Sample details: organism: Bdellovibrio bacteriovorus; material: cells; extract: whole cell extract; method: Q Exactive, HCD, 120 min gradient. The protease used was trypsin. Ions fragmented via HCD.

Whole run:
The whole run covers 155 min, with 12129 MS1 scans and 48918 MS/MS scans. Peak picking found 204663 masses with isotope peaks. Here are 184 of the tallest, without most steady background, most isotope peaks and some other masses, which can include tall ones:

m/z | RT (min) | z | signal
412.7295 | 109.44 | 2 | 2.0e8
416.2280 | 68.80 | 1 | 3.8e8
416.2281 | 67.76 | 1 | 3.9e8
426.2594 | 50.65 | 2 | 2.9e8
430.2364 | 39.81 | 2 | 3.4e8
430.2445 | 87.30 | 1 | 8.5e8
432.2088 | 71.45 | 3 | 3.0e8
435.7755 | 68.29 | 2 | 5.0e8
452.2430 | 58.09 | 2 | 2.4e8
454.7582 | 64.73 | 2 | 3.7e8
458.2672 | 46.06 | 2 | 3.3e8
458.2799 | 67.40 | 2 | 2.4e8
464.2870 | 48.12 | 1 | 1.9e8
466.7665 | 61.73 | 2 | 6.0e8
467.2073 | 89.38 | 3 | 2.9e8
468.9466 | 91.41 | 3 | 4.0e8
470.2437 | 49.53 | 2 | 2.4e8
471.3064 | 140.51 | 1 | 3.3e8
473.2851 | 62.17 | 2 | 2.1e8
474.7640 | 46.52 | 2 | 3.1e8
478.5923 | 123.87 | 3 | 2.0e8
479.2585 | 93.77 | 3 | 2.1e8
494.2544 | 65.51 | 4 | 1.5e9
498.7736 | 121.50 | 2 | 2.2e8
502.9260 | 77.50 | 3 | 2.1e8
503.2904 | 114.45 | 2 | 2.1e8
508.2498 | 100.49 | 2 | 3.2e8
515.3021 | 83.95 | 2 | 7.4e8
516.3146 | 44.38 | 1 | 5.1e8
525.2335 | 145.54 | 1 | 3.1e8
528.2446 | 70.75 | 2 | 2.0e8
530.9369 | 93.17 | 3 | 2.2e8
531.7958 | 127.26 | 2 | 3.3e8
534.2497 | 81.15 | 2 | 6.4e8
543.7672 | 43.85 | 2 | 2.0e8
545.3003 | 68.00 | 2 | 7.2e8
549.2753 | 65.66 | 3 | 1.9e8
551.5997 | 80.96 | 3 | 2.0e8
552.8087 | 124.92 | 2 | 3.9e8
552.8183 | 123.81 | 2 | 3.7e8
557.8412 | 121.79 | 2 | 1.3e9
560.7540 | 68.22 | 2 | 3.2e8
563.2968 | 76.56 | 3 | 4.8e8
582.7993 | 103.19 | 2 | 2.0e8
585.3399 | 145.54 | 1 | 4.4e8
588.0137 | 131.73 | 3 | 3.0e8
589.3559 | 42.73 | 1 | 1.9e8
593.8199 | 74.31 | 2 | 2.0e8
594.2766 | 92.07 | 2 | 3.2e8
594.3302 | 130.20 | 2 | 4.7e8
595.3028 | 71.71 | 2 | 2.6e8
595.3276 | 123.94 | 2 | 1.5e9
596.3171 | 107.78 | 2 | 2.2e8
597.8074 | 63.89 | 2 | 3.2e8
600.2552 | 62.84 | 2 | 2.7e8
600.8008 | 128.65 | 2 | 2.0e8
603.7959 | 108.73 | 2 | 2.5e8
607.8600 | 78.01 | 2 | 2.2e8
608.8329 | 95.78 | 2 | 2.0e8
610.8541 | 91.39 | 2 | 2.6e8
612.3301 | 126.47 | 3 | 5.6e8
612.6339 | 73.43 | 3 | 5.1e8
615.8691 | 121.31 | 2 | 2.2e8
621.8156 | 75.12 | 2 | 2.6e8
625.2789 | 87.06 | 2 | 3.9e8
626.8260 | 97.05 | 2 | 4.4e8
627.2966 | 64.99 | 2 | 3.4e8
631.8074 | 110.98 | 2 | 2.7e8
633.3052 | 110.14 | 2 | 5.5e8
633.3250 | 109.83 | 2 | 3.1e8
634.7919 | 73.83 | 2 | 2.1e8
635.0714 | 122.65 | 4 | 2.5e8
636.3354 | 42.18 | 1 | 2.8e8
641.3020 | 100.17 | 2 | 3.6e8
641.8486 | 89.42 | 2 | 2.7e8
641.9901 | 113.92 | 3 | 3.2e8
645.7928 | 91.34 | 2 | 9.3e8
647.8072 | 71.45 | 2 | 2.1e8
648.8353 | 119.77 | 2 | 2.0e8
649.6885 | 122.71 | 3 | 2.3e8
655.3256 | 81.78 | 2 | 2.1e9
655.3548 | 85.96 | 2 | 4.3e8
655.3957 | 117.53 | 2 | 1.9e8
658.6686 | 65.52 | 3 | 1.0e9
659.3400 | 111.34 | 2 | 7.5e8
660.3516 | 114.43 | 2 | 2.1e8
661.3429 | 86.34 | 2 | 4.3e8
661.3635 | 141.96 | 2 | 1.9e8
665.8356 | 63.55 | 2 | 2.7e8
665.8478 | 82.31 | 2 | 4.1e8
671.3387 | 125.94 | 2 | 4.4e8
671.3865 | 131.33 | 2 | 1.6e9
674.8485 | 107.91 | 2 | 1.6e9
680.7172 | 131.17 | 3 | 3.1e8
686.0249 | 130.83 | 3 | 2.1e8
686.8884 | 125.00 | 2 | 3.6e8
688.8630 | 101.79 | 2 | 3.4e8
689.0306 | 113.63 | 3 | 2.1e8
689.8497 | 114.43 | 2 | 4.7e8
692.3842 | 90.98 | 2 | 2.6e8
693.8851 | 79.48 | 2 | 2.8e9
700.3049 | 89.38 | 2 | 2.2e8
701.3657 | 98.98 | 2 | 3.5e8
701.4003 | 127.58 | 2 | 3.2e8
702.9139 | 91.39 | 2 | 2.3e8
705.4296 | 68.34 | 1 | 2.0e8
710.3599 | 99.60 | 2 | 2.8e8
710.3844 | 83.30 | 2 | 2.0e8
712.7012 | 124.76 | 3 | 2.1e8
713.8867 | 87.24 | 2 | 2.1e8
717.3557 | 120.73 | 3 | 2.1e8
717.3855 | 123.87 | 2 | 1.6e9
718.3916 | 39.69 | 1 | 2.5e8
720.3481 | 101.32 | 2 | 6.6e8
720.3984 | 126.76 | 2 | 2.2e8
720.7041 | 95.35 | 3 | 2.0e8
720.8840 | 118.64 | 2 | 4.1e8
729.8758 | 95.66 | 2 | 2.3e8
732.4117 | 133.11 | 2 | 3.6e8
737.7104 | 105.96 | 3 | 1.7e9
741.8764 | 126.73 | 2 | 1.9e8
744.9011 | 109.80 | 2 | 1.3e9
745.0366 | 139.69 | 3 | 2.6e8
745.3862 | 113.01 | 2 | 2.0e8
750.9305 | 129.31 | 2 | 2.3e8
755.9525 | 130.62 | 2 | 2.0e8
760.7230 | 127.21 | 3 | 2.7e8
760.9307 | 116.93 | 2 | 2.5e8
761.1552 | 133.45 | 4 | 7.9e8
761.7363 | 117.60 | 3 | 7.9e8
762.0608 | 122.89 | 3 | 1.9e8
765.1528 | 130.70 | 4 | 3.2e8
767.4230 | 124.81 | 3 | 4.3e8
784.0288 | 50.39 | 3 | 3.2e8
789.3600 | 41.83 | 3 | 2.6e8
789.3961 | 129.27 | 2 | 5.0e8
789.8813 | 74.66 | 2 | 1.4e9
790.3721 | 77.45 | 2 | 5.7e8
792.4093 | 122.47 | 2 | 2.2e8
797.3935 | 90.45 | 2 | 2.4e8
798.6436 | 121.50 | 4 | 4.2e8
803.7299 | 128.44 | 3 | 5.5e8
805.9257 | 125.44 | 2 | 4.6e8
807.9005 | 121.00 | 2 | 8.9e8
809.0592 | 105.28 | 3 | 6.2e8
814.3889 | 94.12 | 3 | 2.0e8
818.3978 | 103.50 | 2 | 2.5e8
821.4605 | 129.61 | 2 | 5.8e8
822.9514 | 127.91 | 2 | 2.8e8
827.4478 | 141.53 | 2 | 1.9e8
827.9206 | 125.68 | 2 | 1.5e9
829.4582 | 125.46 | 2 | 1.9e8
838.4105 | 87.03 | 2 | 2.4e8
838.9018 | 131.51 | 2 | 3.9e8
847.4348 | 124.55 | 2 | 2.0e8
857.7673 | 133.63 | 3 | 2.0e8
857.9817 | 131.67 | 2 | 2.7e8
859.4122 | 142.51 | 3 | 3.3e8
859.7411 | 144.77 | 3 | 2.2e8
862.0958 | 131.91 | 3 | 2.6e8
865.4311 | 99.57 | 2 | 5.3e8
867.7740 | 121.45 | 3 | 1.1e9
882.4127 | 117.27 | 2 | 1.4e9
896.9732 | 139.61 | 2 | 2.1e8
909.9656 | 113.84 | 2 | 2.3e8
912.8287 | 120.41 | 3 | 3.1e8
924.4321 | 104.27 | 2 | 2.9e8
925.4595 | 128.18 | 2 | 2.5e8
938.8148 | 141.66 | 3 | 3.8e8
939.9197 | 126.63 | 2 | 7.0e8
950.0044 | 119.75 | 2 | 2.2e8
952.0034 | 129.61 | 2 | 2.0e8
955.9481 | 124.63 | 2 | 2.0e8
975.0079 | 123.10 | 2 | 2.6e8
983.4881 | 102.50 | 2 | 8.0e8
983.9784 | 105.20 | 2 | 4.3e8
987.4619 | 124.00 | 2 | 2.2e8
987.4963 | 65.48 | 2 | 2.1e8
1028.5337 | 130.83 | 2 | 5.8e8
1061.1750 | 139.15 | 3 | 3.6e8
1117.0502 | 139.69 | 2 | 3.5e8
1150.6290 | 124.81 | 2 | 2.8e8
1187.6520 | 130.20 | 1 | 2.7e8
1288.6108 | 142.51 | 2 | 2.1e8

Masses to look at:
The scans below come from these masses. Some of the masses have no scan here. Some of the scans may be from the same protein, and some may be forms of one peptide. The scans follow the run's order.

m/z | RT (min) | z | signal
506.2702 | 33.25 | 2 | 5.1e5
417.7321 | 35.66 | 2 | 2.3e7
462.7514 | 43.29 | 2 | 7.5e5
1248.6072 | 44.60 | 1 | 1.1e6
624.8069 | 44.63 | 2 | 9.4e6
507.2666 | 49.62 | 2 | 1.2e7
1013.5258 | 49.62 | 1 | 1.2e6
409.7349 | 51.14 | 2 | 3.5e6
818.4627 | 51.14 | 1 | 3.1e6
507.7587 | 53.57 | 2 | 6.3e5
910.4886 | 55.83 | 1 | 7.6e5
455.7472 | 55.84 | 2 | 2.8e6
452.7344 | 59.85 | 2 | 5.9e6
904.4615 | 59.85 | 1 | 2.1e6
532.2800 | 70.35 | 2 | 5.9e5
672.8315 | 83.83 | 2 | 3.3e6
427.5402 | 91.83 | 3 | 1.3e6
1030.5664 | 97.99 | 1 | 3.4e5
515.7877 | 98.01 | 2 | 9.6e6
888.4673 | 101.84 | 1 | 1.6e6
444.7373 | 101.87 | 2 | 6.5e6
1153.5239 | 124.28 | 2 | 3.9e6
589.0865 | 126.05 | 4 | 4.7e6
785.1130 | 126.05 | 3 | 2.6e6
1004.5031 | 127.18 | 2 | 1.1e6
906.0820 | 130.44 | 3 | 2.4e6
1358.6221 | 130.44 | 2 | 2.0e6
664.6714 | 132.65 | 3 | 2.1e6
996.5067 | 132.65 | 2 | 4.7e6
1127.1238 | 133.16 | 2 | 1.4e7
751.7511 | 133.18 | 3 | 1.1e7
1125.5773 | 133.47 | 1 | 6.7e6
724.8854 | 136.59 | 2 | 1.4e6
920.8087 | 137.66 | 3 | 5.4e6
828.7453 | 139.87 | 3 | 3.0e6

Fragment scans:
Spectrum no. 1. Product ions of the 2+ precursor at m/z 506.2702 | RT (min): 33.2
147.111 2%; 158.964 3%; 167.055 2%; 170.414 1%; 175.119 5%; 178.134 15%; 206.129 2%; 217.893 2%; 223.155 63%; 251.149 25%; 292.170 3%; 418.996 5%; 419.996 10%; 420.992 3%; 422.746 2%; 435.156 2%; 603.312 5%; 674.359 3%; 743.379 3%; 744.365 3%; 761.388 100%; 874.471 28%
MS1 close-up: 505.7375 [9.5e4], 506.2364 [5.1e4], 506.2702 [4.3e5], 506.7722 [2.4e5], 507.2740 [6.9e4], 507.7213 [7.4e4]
Call: HISASQVNR [99%]
Protein: General secretion pathway protein D (gspD, Q6MMM9)
Identified fragments: y1 = 175.119 | y5 = 603.312 | y6 = 674.359 | y7 = 761.388 | y8 = 874.471 | b2 = 251.149 | y7-H2O = 743.379 | y7-NH3 = 744.365 | a2 = 223.155

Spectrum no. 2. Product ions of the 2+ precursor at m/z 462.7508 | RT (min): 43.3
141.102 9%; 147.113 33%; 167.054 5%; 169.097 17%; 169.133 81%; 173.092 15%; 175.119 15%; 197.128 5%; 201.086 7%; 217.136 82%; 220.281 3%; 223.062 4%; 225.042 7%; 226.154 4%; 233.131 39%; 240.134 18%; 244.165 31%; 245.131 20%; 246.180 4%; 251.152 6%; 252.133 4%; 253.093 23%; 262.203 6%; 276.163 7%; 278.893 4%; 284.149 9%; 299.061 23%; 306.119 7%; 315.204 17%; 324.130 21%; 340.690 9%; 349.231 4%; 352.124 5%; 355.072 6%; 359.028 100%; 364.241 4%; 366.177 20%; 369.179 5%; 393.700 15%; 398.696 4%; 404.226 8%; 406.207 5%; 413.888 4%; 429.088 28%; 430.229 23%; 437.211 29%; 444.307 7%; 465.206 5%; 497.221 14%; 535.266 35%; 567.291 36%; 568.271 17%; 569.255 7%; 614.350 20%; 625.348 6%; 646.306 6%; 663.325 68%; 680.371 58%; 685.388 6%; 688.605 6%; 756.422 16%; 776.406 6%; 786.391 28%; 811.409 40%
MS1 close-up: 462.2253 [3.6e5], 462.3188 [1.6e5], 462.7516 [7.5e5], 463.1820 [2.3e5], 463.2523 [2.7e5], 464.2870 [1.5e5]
Call: IMIHDAPK [99%]
Protein: Uncharacterized protein (Bd2696, Q6MJS3)
Identified fragments: y1 = 147.113 | y2 = 244.165 | y3 = 315.204 | y4 = 430.229 | y5 = 567.291 | y5(2+) = 284.149 | y6 = 680.371 | y6(2+) = 340.690 | y7 = 811.409 | y7(2+) = 406.207 | b2 = 245.131 | y2-H2O = 226.154 | b6-H2O = 663.325 | a2 = 217.136 | int HDA = 324.130 | int IHD = 366.177 | int IHDA = 437.211

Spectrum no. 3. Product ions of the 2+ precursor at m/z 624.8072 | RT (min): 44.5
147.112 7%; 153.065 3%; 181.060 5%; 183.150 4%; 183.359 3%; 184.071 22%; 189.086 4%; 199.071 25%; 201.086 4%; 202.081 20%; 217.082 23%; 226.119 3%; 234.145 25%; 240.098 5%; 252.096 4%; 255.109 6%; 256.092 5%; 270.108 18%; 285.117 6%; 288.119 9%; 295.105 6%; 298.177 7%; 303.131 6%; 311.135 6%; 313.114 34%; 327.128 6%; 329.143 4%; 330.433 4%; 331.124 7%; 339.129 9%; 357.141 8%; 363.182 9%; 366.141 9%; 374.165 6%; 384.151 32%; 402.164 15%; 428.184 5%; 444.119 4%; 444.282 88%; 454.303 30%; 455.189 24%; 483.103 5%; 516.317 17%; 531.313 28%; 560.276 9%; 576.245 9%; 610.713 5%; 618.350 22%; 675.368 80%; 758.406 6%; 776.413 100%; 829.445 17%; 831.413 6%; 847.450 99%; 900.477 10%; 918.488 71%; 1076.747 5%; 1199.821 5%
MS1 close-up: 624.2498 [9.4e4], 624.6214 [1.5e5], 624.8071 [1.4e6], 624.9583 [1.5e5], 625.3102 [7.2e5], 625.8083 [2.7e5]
Call: GGSEAATGSSPLSK [99%]
Protein: General secretion pathway protein D (gspD, Q6MMM9)
Identified fragments: y1 = 147.112 | y2 = 234.145 | y4 = 444.282 | y5 = 531.313 | y6 = 618.350 | y7 = 675.368 | y8 = 776.413 | y9 = 847.450 | y10 = 918.488 | b3 = 202.081 | b4 = 331.124 | b5 = 402.164 | y8-H2O = 758.406 | y9-H2O = 829.445 | y10-H2O = 900.477 | b3-H2O = 184.071 | b4-H2O = 313.114 | b5-H2O = 384.151 | b6-H2O = 455.189 | a4 = 303.131 | a5 = 374.165 | int SE-CO = 189.086 | int SE-H2O = 199.071 | int EA = 201.086 | int SE = 217.082 | int SEA-H2O = 270.108 | int SEA = 288.119 | int SPL = 298.177 | int GSSP = 329.143

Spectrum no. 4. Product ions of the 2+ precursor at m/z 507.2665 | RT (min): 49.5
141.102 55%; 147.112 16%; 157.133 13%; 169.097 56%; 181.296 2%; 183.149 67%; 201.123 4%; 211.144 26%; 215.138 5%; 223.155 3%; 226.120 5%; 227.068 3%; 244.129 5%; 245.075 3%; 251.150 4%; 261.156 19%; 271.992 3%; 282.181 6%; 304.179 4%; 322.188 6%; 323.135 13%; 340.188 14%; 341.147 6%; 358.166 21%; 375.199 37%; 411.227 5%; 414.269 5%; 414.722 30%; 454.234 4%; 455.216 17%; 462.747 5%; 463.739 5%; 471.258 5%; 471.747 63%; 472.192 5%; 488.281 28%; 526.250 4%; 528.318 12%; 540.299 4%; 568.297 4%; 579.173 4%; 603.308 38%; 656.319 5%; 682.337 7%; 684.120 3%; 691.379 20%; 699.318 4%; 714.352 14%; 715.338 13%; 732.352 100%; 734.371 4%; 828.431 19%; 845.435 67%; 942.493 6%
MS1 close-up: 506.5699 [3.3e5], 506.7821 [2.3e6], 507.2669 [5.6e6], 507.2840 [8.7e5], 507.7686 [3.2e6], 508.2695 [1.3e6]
Call: APIEDINNK [99%]
Protein: General secretion pathway protein D (gspD, Q6MMM9)
Identified fragments: y1 = 147.112 | y2 = 261.156 | y3 = 375.199 | y4 = 488.281 | y5 = 603.308 | y6 = 732.352 | y7 = 845.435 | y8 = 942.493 | y8(2+) = 471.747 | b2 = 169.097 | b3 = 282.181 | b4 = 411.227 | b5 = 526.250 | y2-NH3 = 244.129 | y4-NH3 = 471.258 | y8-H2O(2+) = 462.747 | a2 = 141.102 | int PI-CO = 183.149 | int PI = 211.144 | int ED-H2O = 227.068 | int ED = 245.075 | int PIE = 340.188 | int PIED = 455.216 | int PIEDI = 568.297 | int PIEDIN = 682.337
Likely interfering peptide: AIHYNGPLK, charge 2, m/z 506.78; its peaks: b3 = 322.188 | y4 = 414.269 | y5 = 528.318 | b6 = 656.319 | y6 = 691.379 | y7 = 828.431

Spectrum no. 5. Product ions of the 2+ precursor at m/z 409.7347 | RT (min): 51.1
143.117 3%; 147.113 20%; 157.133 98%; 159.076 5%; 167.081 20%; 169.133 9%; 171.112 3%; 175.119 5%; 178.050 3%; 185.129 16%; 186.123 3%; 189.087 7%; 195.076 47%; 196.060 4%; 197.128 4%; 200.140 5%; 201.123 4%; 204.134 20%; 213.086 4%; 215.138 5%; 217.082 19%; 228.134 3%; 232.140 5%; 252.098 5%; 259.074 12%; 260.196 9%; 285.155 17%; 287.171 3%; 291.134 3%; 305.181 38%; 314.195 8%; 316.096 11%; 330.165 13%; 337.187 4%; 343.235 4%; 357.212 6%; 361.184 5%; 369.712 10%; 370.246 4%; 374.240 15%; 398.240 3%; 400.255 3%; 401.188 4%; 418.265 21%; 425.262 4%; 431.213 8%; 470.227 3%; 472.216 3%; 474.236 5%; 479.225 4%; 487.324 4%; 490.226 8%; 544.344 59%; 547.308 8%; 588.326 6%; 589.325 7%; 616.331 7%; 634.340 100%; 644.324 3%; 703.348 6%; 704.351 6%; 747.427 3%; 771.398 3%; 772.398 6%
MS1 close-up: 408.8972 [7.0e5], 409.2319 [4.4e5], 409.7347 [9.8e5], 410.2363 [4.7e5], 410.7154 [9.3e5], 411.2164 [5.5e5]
Call: AISELTGK [99%]
Protein: General secretion pathway protein D (gspD, Q6MMM9)
Identified fragments: y1 = 147.113 | y2 = 204.134 | y3 = 305.181 | y4 = 418.265 | y5 = 547.308 | y6 = 634.340 | y7 = 747.427 | b2 = 185.129 | y2-H2O = 186.123 | y3-H2O = 287.171 | y4-H2O = 400.255 | y4-NH3(2+) = 201.123 | y6-H2O = 616.331 | a2 = 157.133 | int TG = 159.076 | int SE-CO = 189.087 | int LT-H2O = 197.128 | int LT = 215.138 | int SE = 217.082 | int ISE = 330.165 | int SELT = 431.213

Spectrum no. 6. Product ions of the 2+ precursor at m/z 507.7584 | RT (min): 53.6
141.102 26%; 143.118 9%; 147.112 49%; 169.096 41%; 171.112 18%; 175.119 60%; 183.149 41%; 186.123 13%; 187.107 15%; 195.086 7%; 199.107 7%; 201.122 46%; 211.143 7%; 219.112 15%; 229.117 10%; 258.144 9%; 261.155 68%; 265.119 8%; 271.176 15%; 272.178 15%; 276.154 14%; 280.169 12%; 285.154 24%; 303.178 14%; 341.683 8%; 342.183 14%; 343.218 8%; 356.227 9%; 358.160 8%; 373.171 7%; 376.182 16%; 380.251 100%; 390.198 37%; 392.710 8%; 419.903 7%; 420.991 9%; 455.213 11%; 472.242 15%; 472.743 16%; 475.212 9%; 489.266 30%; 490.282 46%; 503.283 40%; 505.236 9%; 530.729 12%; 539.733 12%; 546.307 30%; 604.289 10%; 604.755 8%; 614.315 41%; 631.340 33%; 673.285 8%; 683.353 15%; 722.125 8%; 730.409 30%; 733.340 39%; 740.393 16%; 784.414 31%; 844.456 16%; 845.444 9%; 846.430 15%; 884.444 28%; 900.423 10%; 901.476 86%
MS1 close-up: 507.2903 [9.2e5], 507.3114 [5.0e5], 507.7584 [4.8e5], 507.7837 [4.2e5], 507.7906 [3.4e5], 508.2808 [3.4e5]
Compared with scan 4, this peptide measures about 0.98 Da heavier. Shared peaks include scan 4's b2, y1 and y2. Shifted by that mass: scan 4's y3 to 376.182, y4 to 489.266, y5 to 604.289, y6 to 733.340, y7 to 846.430.
Call: APIEDIN[+0.9840]NK [85%]; else APIEDINN[+0.9840]K [10%]
The site of the modification is ambiguous.
Protein: General secretion pathway protein D (gspD, Q6MMM9)
Identified fragments under the best match: y1 = 147.112 | y2 = 261.155 | y3 = 376.182 | y4 = 489.266 | y5 = 604.289 | y6 = 733.340 | y7 = 846.430 | y8(2+) = 472.242 | b2 = 169.096 | y6-H2O(2+) = 358.160 | a2 = 141.102 | int PIED = 455.213 | y8(2+) 13C = 472.743

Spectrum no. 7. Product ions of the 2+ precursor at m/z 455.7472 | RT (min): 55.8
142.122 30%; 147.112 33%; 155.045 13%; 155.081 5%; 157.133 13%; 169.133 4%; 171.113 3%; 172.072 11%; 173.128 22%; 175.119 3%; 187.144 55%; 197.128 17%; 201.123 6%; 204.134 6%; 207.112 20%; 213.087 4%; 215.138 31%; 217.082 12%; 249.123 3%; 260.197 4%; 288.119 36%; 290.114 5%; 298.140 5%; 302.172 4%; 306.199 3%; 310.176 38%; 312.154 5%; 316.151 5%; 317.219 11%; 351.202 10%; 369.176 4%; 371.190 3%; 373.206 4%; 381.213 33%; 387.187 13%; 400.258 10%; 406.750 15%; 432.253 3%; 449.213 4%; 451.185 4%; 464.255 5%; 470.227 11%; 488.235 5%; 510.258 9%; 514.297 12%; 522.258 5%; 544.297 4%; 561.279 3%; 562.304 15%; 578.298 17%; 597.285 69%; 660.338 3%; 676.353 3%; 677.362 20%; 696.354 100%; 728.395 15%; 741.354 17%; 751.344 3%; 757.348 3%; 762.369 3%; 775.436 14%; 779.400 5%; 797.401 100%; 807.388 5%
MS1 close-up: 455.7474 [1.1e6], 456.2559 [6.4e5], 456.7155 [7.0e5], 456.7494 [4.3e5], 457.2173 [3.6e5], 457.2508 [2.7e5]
Call: ITVSEAYK [99%]
Protein: General secretion pathway protein D (gspD, Q6MMM9)
Identified fragments: y1 = 147.112 | y2 = 310.176 | y3 = 381.213 | y4 = 510.258 | y5 = 597.285 | y6 = 696.354 | y7 = 797.401 | b2 = 215.138 | b2-H2O = 197.128 | a2 = 187.144 | int TV-CO = 173.128 | int TV = 201.123 | int SE = 217.082 | int SEA = 288.119 | int VSE-H2O = 298.140 | int VSE = 316.151 | int VSEA = 387.187

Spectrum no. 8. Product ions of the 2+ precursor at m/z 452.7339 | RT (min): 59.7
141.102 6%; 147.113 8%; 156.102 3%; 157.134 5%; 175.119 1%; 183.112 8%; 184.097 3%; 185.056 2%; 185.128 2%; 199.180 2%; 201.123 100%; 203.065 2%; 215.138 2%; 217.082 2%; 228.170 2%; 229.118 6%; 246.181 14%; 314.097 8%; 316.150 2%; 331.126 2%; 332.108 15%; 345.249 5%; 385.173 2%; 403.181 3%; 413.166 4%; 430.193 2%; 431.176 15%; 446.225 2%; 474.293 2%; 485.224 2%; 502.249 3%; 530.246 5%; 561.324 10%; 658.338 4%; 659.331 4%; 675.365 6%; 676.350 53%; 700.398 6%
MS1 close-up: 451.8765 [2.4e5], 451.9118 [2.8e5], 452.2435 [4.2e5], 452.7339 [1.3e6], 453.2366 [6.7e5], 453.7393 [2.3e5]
Call: DLSDLVDK [90%]
Protein: a variant or close relative of General secretion pathway protein D (gspD, Q6MMM9)
Identified fragments: y1 = 147.113 | y4 = 474.293 | y6 = 676.350 | b2 = 229.118 | b3 = 316.150 | b4 = 431.176 | y6-H2O = 658.338 | b4-H2O = 413.166 | a2 = 201.123 | a4 = 403.181 | int SD-H2O = 185.056 | int SD = 203.065

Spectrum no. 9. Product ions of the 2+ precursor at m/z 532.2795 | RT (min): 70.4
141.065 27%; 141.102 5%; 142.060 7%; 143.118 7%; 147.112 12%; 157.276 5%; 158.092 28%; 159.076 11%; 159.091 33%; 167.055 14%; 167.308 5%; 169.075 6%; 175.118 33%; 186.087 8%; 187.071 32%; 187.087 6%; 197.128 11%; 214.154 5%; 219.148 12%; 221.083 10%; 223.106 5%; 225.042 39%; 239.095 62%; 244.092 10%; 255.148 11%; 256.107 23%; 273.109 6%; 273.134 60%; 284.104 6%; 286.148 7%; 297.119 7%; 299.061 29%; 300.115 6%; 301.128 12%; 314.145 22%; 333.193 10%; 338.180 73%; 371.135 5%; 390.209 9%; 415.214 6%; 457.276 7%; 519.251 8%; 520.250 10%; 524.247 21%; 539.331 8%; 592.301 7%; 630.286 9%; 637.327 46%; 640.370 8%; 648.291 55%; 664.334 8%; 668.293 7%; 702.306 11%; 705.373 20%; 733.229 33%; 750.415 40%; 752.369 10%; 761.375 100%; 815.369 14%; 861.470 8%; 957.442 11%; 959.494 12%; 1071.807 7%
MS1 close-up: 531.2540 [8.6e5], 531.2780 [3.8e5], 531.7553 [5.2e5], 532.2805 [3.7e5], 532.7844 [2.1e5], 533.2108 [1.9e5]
Call: NAQLIADYR [99%]
Protein: DNA replication and repair protein RecF (recF, Q6MRR9)
Identified fragments: y1 = 175.118 | y2 = 338.180 | y4 = 524.247 | y5 = 637.327 | y6 = 750.415 | b2 = 186.087 | b3 = 314.145 | b3-NH3 = 297.119 | a2 = 158.092 | a3 = 286.148
Likely interfering peptide: NWLEESQR, charge 2, m/z 531.25; its peaks: b2 = 301.128 | y3 = 390.209 | y4 = 519.251 | y5 = 648.291 | y6 = 761.375

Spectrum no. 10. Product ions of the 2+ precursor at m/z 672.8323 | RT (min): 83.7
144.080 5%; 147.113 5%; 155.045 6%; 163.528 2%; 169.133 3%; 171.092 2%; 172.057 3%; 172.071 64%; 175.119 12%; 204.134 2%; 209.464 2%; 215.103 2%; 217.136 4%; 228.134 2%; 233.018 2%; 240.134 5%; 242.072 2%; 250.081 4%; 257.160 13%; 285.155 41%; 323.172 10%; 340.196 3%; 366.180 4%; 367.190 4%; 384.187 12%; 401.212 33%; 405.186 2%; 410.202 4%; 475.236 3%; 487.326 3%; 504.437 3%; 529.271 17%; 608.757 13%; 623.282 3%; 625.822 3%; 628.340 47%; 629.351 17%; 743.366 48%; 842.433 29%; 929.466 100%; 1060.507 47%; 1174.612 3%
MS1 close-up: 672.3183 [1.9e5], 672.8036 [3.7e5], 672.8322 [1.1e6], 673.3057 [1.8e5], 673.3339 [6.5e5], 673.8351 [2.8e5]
Call: GNLMSVDVQPER [99%]
Protein: Uncharacterized protein (Bd2696, Q6MJS3)
Identified fragments: y1 = 175.119 | y3 = 401.212 | y4 = 529.271 | y5 = 628.340 | y6 = 743.366 | y7 = 842.433 | y8 = 929.466 | y9 = 1060.507 | b2 = 172.071 | b3 = 285.155 | y3-NH3 = 384.187 | b2-NH3 = 155.045 | a3 = 257.160 | int VD = 215.103 | int NL = 228.134

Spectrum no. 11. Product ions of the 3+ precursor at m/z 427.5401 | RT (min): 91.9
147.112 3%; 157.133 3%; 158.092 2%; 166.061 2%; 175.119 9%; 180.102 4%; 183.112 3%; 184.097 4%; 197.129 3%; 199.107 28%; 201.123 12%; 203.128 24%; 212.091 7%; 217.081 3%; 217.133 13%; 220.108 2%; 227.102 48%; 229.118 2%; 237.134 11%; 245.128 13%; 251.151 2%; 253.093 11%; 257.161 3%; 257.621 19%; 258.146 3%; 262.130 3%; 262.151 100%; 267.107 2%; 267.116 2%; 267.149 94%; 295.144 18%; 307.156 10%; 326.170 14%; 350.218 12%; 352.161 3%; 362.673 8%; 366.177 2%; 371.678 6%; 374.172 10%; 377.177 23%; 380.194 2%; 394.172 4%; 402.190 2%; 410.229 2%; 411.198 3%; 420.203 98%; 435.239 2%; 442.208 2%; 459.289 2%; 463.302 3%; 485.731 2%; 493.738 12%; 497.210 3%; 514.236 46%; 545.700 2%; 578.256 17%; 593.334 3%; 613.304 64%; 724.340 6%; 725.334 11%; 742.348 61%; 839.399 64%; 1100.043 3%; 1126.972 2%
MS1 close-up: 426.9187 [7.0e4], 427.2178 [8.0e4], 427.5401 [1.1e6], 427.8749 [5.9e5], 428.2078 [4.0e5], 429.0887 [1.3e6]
Call: FFFPEVHDSR [99%]
Protein: Uncharacterized protein (Bd2696, Q6MJS3)
Identified fragments: y1 = 175.119 | y2 = 262.151 | y3 = 377.177 | y4 = 514.236 | y4(2+) = 257.621 | y5 = 613.304 | y5(2+) = 307.156 | y6 = 742.348 | y6(2+) = 371.678 | y7 = 839.399 | y7(2+) = 420.203 | y8(2+) = 493.738 | b2 = 295.144 | b3 = 442.208 | y1-NH3 = 158.092 | y2-NH3 = 245.128 | y4-NH3 = 497.210 | y6-H2O = 724.340 | y6-H2O(2+) = 362.673 | y7-H2O(2+) = 411.198 | a2 = 267.149 | int PE-CO = 199.107 | int EV-CO = 201.123 | int PE = 227.102 | int EV = 229.118 | int VH = 237.134 | int HD = 253.093 | int PEV = 326.170 | int VHD = 352.161 | int EVH = 366.177 | int FPE = 374.172 | int PEVHD = 578.256

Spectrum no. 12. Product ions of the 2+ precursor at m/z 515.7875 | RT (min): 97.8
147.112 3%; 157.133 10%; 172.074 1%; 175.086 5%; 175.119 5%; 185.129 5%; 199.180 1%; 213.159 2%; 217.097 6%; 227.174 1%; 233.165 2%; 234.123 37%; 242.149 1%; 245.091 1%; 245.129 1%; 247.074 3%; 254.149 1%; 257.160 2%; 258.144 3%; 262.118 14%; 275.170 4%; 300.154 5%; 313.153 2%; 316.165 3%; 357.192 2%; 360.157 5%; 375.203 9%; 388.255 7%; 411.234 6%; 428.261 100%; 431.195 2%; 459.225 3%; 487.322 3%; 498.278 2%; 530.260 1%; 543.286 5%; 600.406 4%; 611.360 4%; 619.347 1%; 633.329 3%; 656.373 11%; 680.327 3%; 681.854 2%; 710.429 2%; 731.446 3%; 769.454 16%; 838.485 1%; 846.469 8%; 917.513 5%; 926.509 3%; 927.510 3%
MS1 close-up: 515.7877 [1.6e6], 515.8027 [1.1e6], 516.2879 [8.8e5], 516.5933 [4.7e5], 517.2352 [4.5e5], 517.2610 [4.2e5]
Call: NFIIDPGVR [99%]
Protein: General secretion pathway protein D (gspD, Q6MMM9)
Identified fragments: y1 = 175.119 | y4 = 428.261 | y5 = 543.286 | y6 = 656.373 | y7 = 769.454 | b2 = 262.118 | b3 = 375.203 | y2-NH3 = 257.160 | y4-NH3 = 411.234 | b2-NH3 = 245.091 | b3-H2O = 357.192 | a2 = 234.123 | int II-CO = 199.180 | int II = 227.174 | int PGV = 254.149

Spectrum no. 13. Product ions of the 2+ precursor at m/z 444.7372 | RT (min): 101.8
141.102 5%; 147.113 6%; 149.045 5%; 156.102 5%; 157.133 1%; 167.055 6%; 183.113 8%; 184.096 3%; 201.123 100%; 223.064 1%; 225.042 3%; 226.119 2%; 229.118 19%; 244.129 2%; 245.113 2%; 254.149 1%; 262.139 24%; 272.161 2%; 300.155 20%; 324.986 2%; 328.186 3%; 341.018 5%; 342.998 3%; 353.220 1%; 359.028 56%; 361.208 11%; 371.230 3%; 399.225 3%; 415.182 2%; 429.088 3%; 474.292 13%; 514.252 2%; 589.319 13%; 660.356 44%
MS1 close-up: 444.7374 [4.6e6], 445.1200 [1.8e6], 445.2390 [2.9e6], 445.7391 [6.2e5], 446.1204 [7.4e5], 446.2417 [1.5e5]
Call: DLADLVDK [99%]
Protein: General secretion pathway protein D (gspD, Q6MMM9)
Identified fragments: y1 = 147.113 | y2 = 262.139 | y3 = 361.208 | y4 = 474.292 | y5 = 589.319 | y6 = 660.356 | b2 = 229.118 | b3 = 300.155 | b4 = 415.182 | y2-H2O = 244.129 | y2-NH3 = 245.113 | a2 = 201.123 | a3 = 272.161 | int DLV = 328.186 | int ADLV = 399.225

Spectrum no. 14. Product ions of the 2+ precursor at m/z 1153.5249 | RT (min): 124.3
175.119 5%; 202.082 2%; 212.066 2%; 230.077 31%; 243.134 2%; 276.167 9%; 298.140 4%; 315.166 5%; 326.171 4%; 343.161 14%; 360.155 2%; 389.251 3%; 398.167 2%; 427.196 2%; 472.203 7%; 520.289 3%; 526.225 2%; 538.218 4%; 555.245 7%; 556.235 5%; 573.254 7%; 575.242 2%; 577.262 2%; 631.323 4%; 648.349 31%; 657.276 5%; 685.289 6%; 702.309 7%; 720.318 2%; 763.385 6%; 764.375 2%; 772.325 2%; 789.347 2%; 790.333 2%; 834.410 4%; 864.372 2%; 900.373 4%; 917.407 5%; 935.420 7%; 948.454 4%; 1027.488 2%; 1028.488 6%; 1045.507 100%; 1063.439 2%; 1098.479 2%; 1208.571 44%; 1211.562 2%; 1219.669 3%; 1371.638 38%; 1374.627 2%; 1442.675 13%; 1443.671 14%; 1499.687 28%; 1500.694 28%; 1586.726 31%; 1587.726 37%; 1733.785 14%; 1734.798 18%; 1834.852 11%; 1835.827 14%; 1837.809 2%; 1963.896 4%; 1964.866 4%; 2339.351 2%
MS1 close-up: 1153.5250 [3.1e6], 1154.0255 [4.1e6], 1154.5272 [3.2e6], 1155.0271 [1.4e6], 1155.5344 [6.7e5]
Call: DNIETFSGAYYPNADQMITR [99%]
Protein: General secretion pathway protein D (gspD, Q6MMM9)
Identified fragments: y1 = 175.119 | y2 = 276.167 | y3 = 389.251 | y4 = 520.289 | y5 = 648.349 | y6 = 763.385 | y7 = 834.410 | y8 = 948.454 | y9 = 1045.507 | y10 = 1208.571 | y11 = 1371.638 | y12 = 1442.675 | y13 = 1499.687 | y14 = 1586.726 | y15 = 1733.785 | y16 = 1834.852 | y17 = 1963.896 | b2 = 230.077 | b3 = 343.161 | b4 = 472.203 | b5 = 573.254 | b6 = 720.318 | b8 = 864.372 | b9 = 935.420 | b10 = 1098.479 | y5-NH3 = 631.323 | y9-H2O = 1027.488 | y9-NH3 = 1028.488 | b2-H2O = 212.066 | b5-H2O = 555.245 | b6-H2O = 702.309 | b7-H2O = 789.347 | b7-NH3 = 790.333 | b9-H2O = 917.407 | a2 = 202.082 | a3 = 315.166 | int IE = 243.134 | int PNAD = 398.167 | int PNADQ = 526.225 | y12 13C = 1443.671 | y13 13C = 1500.694 | y14 13C = 1587.726 | y15 13C = 1734.798

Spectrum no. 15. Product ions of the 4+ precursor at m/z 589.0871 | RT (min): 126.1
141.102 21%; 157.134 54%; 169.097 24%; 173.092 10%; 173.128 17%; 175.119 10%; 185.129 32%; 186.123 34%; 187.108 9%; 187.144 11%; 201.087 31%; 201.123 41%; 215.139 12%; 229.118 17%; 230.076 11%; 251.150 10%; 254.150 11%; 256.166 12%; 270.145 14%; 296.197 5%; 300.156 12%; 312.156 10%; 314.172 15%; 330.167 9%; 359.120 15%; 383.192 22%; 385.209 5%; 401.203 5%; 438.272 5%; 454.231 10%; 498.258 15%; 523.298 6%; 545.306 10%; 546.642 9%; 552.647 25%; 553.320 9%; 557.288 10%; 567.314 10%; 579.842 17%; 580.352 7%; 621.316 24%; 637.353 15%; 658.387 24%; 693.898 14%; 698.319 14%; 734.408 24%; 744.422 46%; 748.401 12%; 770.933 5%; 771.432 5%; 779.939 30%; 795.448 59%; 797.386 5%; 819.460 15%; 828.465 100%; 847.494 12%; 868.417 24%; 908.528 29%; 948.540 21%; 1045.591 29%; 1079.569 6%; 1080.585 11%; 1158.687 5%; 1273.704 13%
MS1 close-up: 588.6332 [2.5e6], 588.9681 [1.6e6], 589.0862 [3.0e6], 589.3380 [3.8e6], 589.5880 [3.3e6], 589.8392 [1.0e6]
Call: ALAELSIPATLDLHLHLEQLR [99%]
Protein: Uncharacterized protein (Bd2696, Q6MJS3)
Identified fragments: y1 = 175.119 | y4 = 545.306 | y5 = 658.387 | y7 = 908.528 | y8 = 1045.591 | y8(2+) = 523.298 | y9 = 1158.687 | y9(2+) = 579.842 | y10 = 1273.704 | y10(2+) = 637.353 | y11(2+) = 693.898 | y12(2+) = 744.422 | y14(2+) = 828.465 | y14(3+) = 552.647 | b2 = 185.129 | b3 = 256.166 | b4 = 385.209 | b15(2+) = 779.939 | y13-NH3(2+) = 771.432 | y14-H2O(2+) = 819.460 | b6-H2O = 567.314 | b15-H2O(2+) = 770.933 | a2 = 157.134 | int PA-CO = 141.102 | int PA = 169.097 | int AT = 173.092 | int LS-CO = 173.128 | int TL-CO = 187.144 | int AE = 201.087 | int LS = 201.123 | int TL = 215.139 | int LD = 229.118 | int LH = 251.150 | int PAT = 270.145 | int ELS-H2O = 312.156 | int LAE = 314.172 | int ELS = 330.167 | int AELS = 401.203 | int PATLD = 498.258

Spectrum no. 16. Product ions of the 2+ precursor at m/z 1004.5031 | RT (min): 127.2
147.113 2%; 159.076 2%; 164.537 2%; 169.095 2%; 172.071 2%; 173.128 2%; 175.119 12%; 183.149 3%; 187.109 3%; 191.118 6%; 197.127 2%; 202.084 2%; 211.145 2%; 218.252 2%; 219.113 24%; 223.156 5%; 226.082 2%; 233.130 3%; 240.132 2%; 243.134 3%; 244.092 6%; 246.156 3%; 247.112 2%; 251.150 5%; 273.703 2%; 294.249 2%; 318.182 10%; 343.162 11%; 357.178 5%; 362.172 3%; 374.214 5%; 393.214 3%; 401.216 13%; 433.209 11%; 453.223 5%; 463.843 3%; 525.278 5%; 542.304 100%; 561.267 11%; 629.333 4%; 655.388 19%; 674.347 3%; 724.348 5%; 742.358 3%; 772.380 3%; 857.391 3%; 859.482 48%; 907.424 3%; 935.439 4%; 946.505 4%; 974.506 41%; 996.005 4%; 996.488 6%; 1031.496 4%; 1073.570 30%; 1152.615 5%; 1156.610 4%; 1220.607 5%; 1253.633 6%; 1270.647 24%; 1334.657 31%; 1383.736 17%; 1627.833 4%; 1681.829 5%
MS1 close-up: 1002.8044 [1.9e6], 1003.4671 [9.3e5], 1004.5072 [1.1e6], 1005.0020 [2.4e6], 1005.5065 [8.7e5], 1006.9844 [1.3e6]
Call: AFVDQINM[+15.9949]VDGFLPAQAR [99%]
Protein: Uncharacterized protein (Bd2696, Q6MJS3)
Identified fragments: y1 = 175.119 | y2 = 246.156 | y3 = 374.214 | y5 = 542.304 | y6 = 655.388 | y8 = 859.482 | y9 = 974.506 | y10 = 1073.570 | y11 = 1220.607 | y12 = 1334.657 | b2 = 219.113 | b3 = 318.182 | b4 = 433.209 | b5 = 561.267 | b6 = 674.347 | b8 = 935.439 | y5-NH3 = 525.278 | y11-CH4SO = 1156.610 | y12-CH4SO = 1270.647 | y13-CH4SO = 1383.736 | a2 = 191.118 | int LP-CO = 183.149 | int LP = 211.145 | int DQ = 244.092 | int M[+15.9949]V = 247.112 | int VDQ = 343.162 | int DQI = 357.178 | int FVD = 362.172

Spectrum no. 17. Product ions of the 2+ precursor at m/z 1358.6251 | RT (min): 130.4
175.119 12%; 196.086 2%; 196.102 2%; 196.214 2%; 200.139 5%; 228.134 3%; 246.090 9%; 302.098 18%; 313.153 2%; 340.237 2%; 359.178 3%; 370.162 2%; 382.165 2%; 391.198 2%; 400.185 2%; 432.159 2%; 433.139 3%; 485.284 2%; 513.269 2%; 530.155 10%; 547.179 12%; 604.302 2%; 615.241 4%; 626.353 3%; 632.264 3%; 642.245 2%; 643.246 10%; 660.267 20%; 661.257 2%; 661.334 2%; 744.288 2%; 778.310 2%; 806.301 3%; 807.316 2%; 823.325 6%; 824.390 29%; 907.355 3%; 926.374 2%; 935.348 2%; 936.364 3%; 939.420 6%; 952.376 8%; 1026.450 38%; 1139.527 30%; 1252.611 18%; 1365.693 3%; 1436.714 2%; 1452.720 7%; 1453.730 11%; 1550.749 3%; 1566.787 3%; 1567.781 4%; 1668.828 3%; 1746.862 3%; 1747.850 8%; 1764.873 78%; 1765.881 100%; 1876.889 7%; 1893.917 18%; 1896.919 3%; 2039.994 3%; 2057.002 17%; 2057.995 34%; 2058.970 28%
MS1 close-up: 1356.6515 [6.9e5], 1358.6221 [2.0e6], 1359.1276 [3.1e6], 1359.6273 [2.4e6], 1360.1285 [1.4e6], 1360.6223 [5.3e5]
Call: DGEMNIYEPTNSIIISDYGSNIDR [99%]
Protein: General secretion pathway protein D (gspD, Q6MMM9)
Identified fragments: y1 = 175.119 | y5 = 604.302 | y6 = 661.334 | y7 = 824.390 | y8 = 939.420 | y9 = 1026.450 | y10 = 1139.527 | y11 = 1252.611 | y12 = 1365.693 | y13 = 1452.720 | y14 = 1566.787 | y16 = 1764.873 | y17 = 1893.917 | y18 = 2057.002 | b3 = 302.098 | b4 = 433.139 | b5 = 547.179 | b6 = 660.267 | b7 = 823.325 | b8 = 952.376 | y16-H2O = 1746.862 | y16-NH3 = 1747.850 | y17-NH3 = 1876.889 | y18-NH3 = 2039.994 | b5-NH3 = 530.155 | b6-H2O = 642.245 | b6-NH3 = 643.246 | b7-NH3 = 806.301 | b8-NH3 = 935.348 | int NI-CO = 200.139 | int NI = 228.134 | int MN = 246.090 | int PTN = 313.153 | int MNI = 359.178 | int NIY = 391.198 | int PTNS = 400.185 | int PTNSI = 513.269 | int PTNSII = 626.353 | y13 13C = 1453.730 | y14 13C = 1567.781 | y16 13C = 1765.881 | y18 13C = 2057.995

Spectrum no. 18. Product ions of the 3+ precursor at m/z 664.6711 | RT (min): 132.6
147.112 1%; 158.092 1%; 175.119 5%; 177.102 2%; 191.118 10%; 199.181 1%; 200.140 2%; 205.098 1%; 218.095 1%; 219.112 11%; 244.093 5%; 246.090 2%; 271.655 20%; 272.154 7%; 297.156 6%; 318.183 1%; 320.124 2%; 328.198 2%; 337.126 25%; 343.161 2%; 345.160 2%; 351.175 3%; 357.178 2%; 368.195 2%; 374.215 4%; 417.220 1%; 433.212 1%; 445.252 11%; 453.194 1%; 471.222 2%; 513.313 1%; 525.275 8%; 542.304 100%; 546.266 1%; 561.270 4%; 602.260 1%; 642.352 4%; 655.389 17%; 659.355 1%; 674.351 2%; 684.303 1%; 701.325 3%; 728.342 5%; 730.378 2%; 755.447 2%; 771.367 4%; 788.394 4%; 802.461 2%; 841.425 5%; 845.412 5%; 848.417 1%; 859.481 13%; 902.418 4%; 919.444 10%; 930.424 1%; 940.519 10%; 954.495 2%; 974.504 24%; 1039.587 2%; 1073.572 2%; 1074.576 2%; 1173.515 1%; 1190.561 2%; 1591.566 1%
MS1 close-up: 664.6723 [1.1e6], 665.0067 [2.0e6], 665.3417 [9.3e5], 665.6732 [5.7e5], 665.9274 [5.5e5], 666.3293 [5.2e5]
Relative to scan 16, this peptide measures about 16.00 Da lighter. The peaks in common include that scan's b6, y1, y3, y5, y6, y8, y9 and y10. Moved by the same mass: scan 16's b8 to 919.444.
Call: AFVDQINMVDGFLPAQAR [99%]
Protein: Uncharacterized protein (Bd2696, Q6MJS3)
Identified fragments: y1 = 175.119 | y3 = 374.215 | y4 = 445.252 | y5 = 542.304 | y5(2+) = 271.655 | y6 = 655.389 | y6(2+) = 328.198 | y7 = 802.461 | y8 = 859.481 | y9 = 974.504 | y10 = 1073.572 | b2 = 219.112 | b3 = 318.183 | b4 = 433.212 | b5 = 561.270 | b6 = 674.351 | b7 = 788.394 | b8 = 919.444 | b11 = 1190.561 | y1-NH3 = 158.092 | y5-NH3 = 525.275 | b7-NH3 = 771.367 | b8-NH3 = 902.418 | b11-NH3 = 1173.515 | a2 = 191.118 | int GF-CO = 177.102 | int GF = 205.098 | int NM-CO = 218.095 | int DQ = 244.093 | int NM = 246.090 | int PAQ = 297.156 | int DGF = 320.124 | int VDQ = 343.161 | int NMV = 345.160 | int DQI = 357.178 | int PAQA = 368.195 | int DQIN = 471.222 | y10 13C = 1074.576
Likely interfering peptide: M[+15.9949]PNLNAALIVGQLEQLPR, charge 3, m/z 665.03; its peaks: y4 = 513.313 | b7 = 728.342 | y6 = 755.447 | b8 = 841.425 | y8 = 940.519 | y9 = 1039.587

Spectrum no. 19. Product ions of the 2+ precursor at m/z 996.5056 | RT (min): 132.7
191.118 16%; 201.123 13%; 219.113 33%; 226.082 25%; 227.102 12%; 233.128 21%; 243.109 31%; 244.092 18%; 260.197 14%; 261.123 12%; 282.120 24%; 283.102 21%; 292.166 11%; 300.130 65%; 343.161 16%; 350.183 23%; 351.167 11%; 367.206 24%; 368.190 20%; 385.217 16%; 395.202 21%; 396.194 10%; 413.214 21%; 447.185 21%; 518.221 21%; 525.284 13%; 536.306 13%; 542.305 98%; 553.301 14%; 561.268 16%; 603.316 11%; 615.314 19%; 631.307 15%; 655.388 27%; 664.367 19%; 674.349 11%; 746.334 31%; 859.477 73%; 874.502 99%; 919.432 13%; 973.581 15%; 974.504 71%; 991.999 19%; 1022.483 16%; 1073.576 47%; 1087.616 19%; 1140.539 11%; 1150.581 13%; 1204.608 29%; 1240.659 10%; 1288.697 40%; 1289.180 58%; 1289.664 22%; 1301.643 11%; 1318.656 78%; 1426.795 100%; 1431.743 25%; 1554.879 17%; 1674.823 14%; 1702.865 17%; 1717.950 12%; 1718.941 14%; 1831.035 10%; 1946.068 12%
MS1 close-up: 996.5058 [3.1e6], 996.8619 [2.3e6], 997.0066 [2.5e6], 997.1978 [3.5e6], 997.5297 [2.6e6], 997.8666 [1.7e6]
Same neutral mass as scan 18, in a different charge state and at about the same time. Shared peaks include scan 18's b5, b6, b8, y5, y6, y8, y9 and y10.
Call: AFVDQINMVDGFLPAQAR [99%]
Protein: Uncharacterized protein (Bd2696, Q6MJS3)
Identified fragments: y5 = 542.305 | y6 = 655.388 | y8 = 859.477 | y9 = 974.504 | y10 = 1073.576 | y11 = 1204.608 | y12 = 1318.656 | y13 = 1431.743 | y15 = 1674.823 | b2 = 219.113 | b5 = 561.268 | b6 = 674.349 | b8 = 919.432 | a2 = 191.118 | int VDQ = 343.161 | int PAQA = 368.190

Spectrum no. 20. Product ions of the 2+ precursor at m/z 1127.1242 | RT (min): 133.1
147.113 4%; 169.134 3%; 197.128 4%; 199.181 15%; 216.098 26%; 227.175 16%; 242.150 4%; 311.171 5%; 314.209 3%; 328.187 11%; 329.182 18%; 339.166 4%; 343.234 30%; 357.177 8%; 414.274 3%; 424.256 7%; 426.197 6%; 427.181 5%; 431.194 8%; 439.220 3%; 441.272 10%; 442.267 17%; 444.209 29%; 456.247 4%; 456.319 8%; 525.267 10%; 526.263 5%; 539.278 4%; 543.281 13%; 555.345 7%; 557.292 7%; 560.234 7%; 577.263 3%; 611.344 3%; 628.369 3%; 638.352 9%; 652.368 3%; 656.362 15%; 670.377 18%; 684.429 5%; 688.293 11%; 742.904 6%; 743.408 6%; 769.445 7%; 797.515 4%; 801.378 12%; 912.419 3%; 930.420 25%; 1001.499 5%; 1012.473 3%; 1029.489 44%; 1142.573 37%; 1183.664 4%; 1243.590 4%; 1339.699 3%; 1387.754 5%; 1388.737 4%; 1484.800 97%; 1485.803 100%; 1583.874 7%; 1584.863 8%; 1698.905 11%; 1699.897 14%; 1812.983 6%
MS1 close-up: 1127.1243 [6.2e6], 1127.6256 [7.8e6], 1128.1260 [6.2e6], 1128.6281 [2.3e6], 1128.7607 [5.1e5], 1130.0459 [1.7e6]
Call: IISQLDVPGFEEQLEVIPVK [99%]
Protein: General secretion pathway protein D (gspD, Q6MMM9)
Identified fragments: y1 = 147.113 | y3 = 343.234 | y4 = 456.319 | y6 = 684.429 | y7 = 797.515 | y10 = 1183.664 | y12 = 1387.754 | y13 = 1484.800 | y13(2+) = 742.904 | y14 = 1583.874 | y15 = 1698.905 | b2 = 227.175 | b3 = 314.209 | b4 = 442.267 | b5 = 555.345 | b6 = 670.377 | b7 = 769.445 | b4-H2O = 424.256 | b6-H2O = 652.368 | a2 = 199.181 | a4 = 414.274 | int ISQ-H2O = 311.171 | int LDV = 328.187 | int ISQ = 329.182 | int QLD = 357.177 | int PGFE = 431.194 | int SQLD = 444.209 | int QLDV = 456.247 | int PGFEE = 560.234 | int PGFEEQ = 688.293 | y13(2+) 13C = 743.408 | y13 13C = 1485.803 | y15 13C = 1699.897

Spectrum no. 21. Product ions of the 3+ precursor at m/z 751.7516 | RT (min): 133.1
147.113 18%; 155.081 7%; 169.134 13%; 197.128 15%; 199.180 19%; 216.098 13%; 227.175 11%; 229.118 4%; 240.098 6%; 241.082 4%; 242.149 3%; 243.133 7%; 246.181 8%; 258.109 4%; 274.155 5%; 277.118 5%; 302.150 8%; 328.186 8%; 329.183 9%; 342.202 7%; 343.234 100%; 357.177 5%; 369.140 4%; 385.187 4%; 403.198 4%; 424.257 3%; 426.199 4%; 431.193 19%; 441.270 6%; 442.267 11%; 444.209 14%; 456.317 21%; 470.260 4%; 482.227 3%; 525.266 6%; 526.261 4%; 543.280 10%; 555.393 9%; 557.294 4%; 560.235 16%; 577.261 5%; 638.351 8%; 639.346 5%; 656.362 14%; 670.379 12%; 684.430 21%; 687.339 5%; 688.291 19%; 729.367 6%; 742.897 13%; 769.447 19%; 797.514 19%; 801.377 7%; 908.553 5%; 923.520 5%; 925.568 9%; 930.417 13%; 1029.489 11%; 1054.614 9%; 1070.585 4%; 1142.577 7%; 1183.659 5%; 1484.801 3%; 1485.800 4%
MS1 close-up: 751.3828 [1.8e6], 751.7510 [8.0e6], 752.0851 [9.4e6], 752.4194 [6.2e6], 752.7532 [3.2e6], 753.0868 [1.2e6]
Same neutral mass as scan 20, in a different charge state and at about the same time. Shared peaks include that scan's y1, y3, y4, y6, y7, y10, y13 and y13(2+).
Call: IISQLDVPGFEEQLEVIPVK [99%]
Protein: General secretion pathway protein D (gspD, Q6MMM9)
Identified fragments: y1 = 147.113 | y2 = 246.181 | y3 = 343.234 | y4 = 456.317 | y5 = 555.393 | y6 = 684.430 | y7 = 797.514 | y8 = 925.568 | y9 = 1054.614 | y10 = 1183.659 | y13 = 1484.801 | y13(2+) = 742.897 | b2 = 227.175 | b4 = 442.267 | b6 = 670.379 | b7 = 769.447 | b9 = 923.520 | b10 = 1070.585 | y8-NH3 = 908.553 | b4-H2O = 424.257 | a2 = 199.180 | int PG = 155.081 | int VP-CO = 169.134 | int VP = 197.128 | int SQ = 216.098 | int LD = 229.118 | int EQ-H2O = 240.098 | int QL = 242.149 | int LE = 243.133 | int EQ = 258.109 | int FE = 277.118 | int PGF = 302.150 | int LDV = 328.186 | int ISQ = 329.183 | int LEV = 342.202 | int QLD = 357.177 | int PGFE = 431.193 | int SQLD = 444.209 | int QLEV = 470.260 | int PGFEE = 560.235 | int PGFEEQ = 688.291 | y13 13C = 1485.800

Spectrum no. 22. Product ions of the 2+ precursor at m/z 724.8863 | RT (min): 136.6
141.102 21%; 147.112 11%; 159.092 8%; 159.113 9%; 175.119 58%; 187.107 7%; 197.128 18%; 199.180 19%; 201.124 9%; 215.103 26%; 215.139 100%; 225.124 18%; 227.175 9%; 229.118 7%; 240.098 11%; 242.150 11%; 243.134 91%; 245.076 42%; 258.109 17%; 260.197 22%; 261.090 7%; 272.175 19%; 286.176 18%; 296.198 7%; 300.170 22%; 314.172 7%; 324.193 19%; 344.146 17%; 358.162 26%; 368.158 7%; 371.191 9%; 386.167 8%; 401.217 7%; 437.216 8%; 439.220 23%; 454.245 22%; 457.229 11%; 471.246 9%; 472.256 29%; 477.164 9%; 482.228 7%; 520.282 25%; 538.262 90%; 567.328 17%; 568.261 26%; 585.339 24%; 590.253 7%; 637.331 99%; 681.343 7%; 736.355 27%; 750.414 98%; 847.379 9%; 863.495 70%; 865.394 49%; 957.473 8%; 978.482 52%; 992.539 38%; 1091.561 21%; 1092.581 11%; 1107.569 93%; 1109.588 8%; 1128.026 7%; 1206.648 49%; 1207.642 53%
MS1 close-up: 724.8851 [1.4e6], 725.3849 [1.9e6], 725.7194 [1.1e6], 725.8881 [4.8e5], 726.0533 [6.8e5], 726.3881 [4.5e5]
Call: ELVDELLVTFDR [99%]
Protein: DNA replication and repair protein RecF (recF, Q6MRR9)
Identified fragments: y1 = 175.119 | y3 = 437.216 | y4 = 538.262 | y5 = 637.331 | y6 = 750.414 | y7 = 863.495 | y8 = 992.539 | y9 = 1107.569 | b2 = 243.134 | b4 = 457.229 | b2-H2O = 225.124 | b3-H2O = 324.193 | b4-H2O = 439.220 | b5-H2O = 568.261 | b6-H2O = 681.343 | a2 = 215.139 | int VD-CO = 187.107 | int LL-CO = 199.180 | int VT = 201.124 | int VD = 215.103 | int LL = 227.175 | int DE = 245.076 | int VDE = 344.146 | int DEL = 358.162 | int DELL = 471.246

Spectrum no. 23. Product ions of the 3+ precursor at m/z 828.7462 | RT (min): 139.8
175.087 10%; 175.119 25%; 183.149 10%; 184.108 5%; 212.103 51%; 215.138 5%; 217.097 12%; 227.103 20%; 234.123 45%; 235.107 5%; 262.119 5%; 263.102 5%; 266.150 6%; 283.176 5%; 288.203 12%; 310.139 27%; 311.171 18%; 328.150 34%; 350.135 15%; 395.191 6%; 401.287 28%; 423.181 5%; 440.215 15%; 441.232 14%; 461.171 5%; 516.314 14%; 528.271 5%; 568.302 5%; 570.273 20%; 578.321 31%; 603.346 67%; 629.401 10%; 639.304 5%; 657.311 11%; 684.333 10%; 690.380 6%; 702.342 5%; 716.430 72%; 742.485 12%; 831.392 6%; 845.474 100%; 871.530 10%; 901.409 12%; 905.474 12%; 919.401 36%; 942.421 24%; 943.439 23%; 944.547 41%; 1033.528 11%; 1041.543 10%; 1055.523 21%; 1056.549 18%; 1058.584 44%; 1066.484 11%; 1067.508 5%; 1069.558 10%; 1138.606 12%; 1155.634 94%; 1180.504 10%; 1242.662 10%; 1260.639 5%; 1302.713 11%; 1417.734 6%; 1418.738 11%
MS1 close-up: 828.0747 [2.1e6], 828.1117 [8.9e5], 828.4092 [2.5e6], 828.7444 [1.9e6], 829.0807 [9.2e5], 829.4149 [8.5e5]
Call: NFPETIESFDFPNVEISDIIR via the M+2 peak [99%]
Protein: General secretion pathway protein D (gspD, Q6MMM9)
Identified fragments: y1 = 175.119 | y2 = 288.203 | y3 = 401.287 | y4 = 516.314 | y5 = 603.346 | y6 = 716.430 | y7 = 845.474 | y8 = 944.547 | y9 = 1058.584 | y10 = 1155.634 | y10(2+) = 578.321 | y11 = 1302.713 | y12 = 1417.734 | b2 = 262.119 | b6 = 702.342 | b7 = 831.392 | y10-NH3 = 1138.606 | b6-H2O = 684.333 | a2 = 234.123 | int PN-CO = 184.108 | int PN = 212.103 | int TI = 215.138 | int SF-H2O = 217.097 | int PE = 227.103 | int SF = 235.107 | int FD = 263.102 | int PET-H2O = 310.139 | int PNV = 311.171 | int PET = 328.150 | int SFD = 350.135 | int PNVE = 440.215 | int PETI = 441.232 | int PETIE = 570.273 | int PETIES = 657.311 | y12 13C = 1418.738

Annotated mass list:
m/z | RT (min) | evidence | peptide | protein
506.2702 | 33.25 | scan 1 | HISASQVNR | gspD
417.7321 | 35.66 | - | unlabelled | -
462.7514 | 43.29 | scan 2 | IMIHDAPK | Uncharacterized protein (Q6MJS3)
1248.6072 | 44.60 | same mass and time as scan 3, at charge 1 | GGSEAATGSSPLSK | gspD
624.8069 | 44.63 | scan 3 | GGSEAATGSSPLSK | gspD
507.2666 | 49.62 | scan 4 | APIEDINNK | gspD
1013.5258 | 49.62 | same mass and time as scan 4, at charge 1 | APIEDINNK | gspD
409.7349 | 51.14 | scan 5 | AISELTGK | gspD
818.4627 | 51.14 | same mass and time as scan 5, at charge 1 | AISELTGK | gspD
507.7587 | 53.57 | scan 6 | APIEDIN[+0.9840]NK (site uncertain) | gspD
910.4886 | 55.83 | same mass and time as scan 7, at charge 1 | ITVSEAYK | gspD
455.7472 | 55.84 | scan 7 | ITVSEAYK | gspD
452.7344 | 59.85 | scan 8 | DLSDLVDK | a variant or close relative of gspD
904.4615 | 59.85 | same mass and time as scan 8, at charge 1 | DLSDLVDK | a variant or close relative of gspD
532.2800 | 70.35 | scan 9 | NAQLIADYR | recF
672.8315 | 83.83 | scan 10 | GNLMSVDVQPER | Uncharacterized protein (Q6MJS3)
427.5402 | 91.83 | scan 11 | FFFPEVHDSR | Uncharacterized protein (Q6MJS3)
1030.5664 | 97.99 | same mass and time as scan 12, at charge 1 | NFIIDPGVR | gspD
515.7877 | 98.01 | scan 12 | NFIIDPGVR | gspD
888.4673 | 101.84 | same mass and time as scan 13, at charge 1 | DLADLVDK | gspD
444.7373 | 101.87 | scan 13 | DLADLVDK | gspD
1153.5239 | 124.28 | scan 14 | DNIETFSGAYYPNADQMITR | gspD
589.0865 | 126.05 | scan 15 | ALAELSIPATLDLHLHLEQLR | Uncharacterized protein (Q6MJS3)
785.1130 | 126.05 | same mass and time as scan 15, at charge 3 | ALAELSIPATLDLHLHLEQLR | Uncharacterized protein (Q6MJS3)
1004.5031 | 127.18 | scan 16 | AFVDQINM[+15.9949]VDGFLPAQAR | Uncharacterized protein (Q6MJS3)
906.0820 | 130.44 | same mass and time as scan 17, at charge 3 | DGEMNIYEPTNSIIISDYGSNIDR | gspD
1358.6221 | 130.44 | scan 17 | DGEMNIYEPTNSIIISDYGSNIDR | gspD
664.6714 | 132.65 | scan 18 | AFVDQINMVDGFLPAQAR | Uncharacterized protein (Q6MJS3)
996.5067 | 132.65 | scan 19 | AFVDQINMVDGFLPAQAR | Uncharacterized protein (Q6MJS3)
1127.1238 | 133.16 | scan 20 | IISQLDVPGFEEQLEVIPVK | gspD
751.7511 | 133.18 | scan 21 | IISQLDVPGFEEQLEVIPVK | gspD
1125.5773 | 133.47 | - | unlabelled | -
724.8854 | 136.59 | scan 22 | ELVDELLVTFDR | recF
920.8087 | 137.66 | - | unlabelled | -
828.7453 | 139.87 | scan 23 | NFPETIESFDFPNVEISDIIR via the M+2 peak | gspD

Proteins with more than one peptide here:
- Scans 1, 3, 4, 5, 6, 7, 8, 12, 13, 14, 17, 20, 21 and 23: 12 peptides of General secretion pathway protein D (gspD, Q6MMM9) or of its close relatives.
- Scans 2, 10, 11, 15, 16, 18 and 19: 5 peptides of Uncharacterized protein (Bd2696, Q6MJS3). These scans cover residues 30-50, 72-97 and 133-154 of its 163 residues.
- Scans 9 and 22: 2 peptides of DNA replication and repair protein RecF (recF, Q6MRR9). These scans cover residues 132-143 and 145-153 of its 374 residues.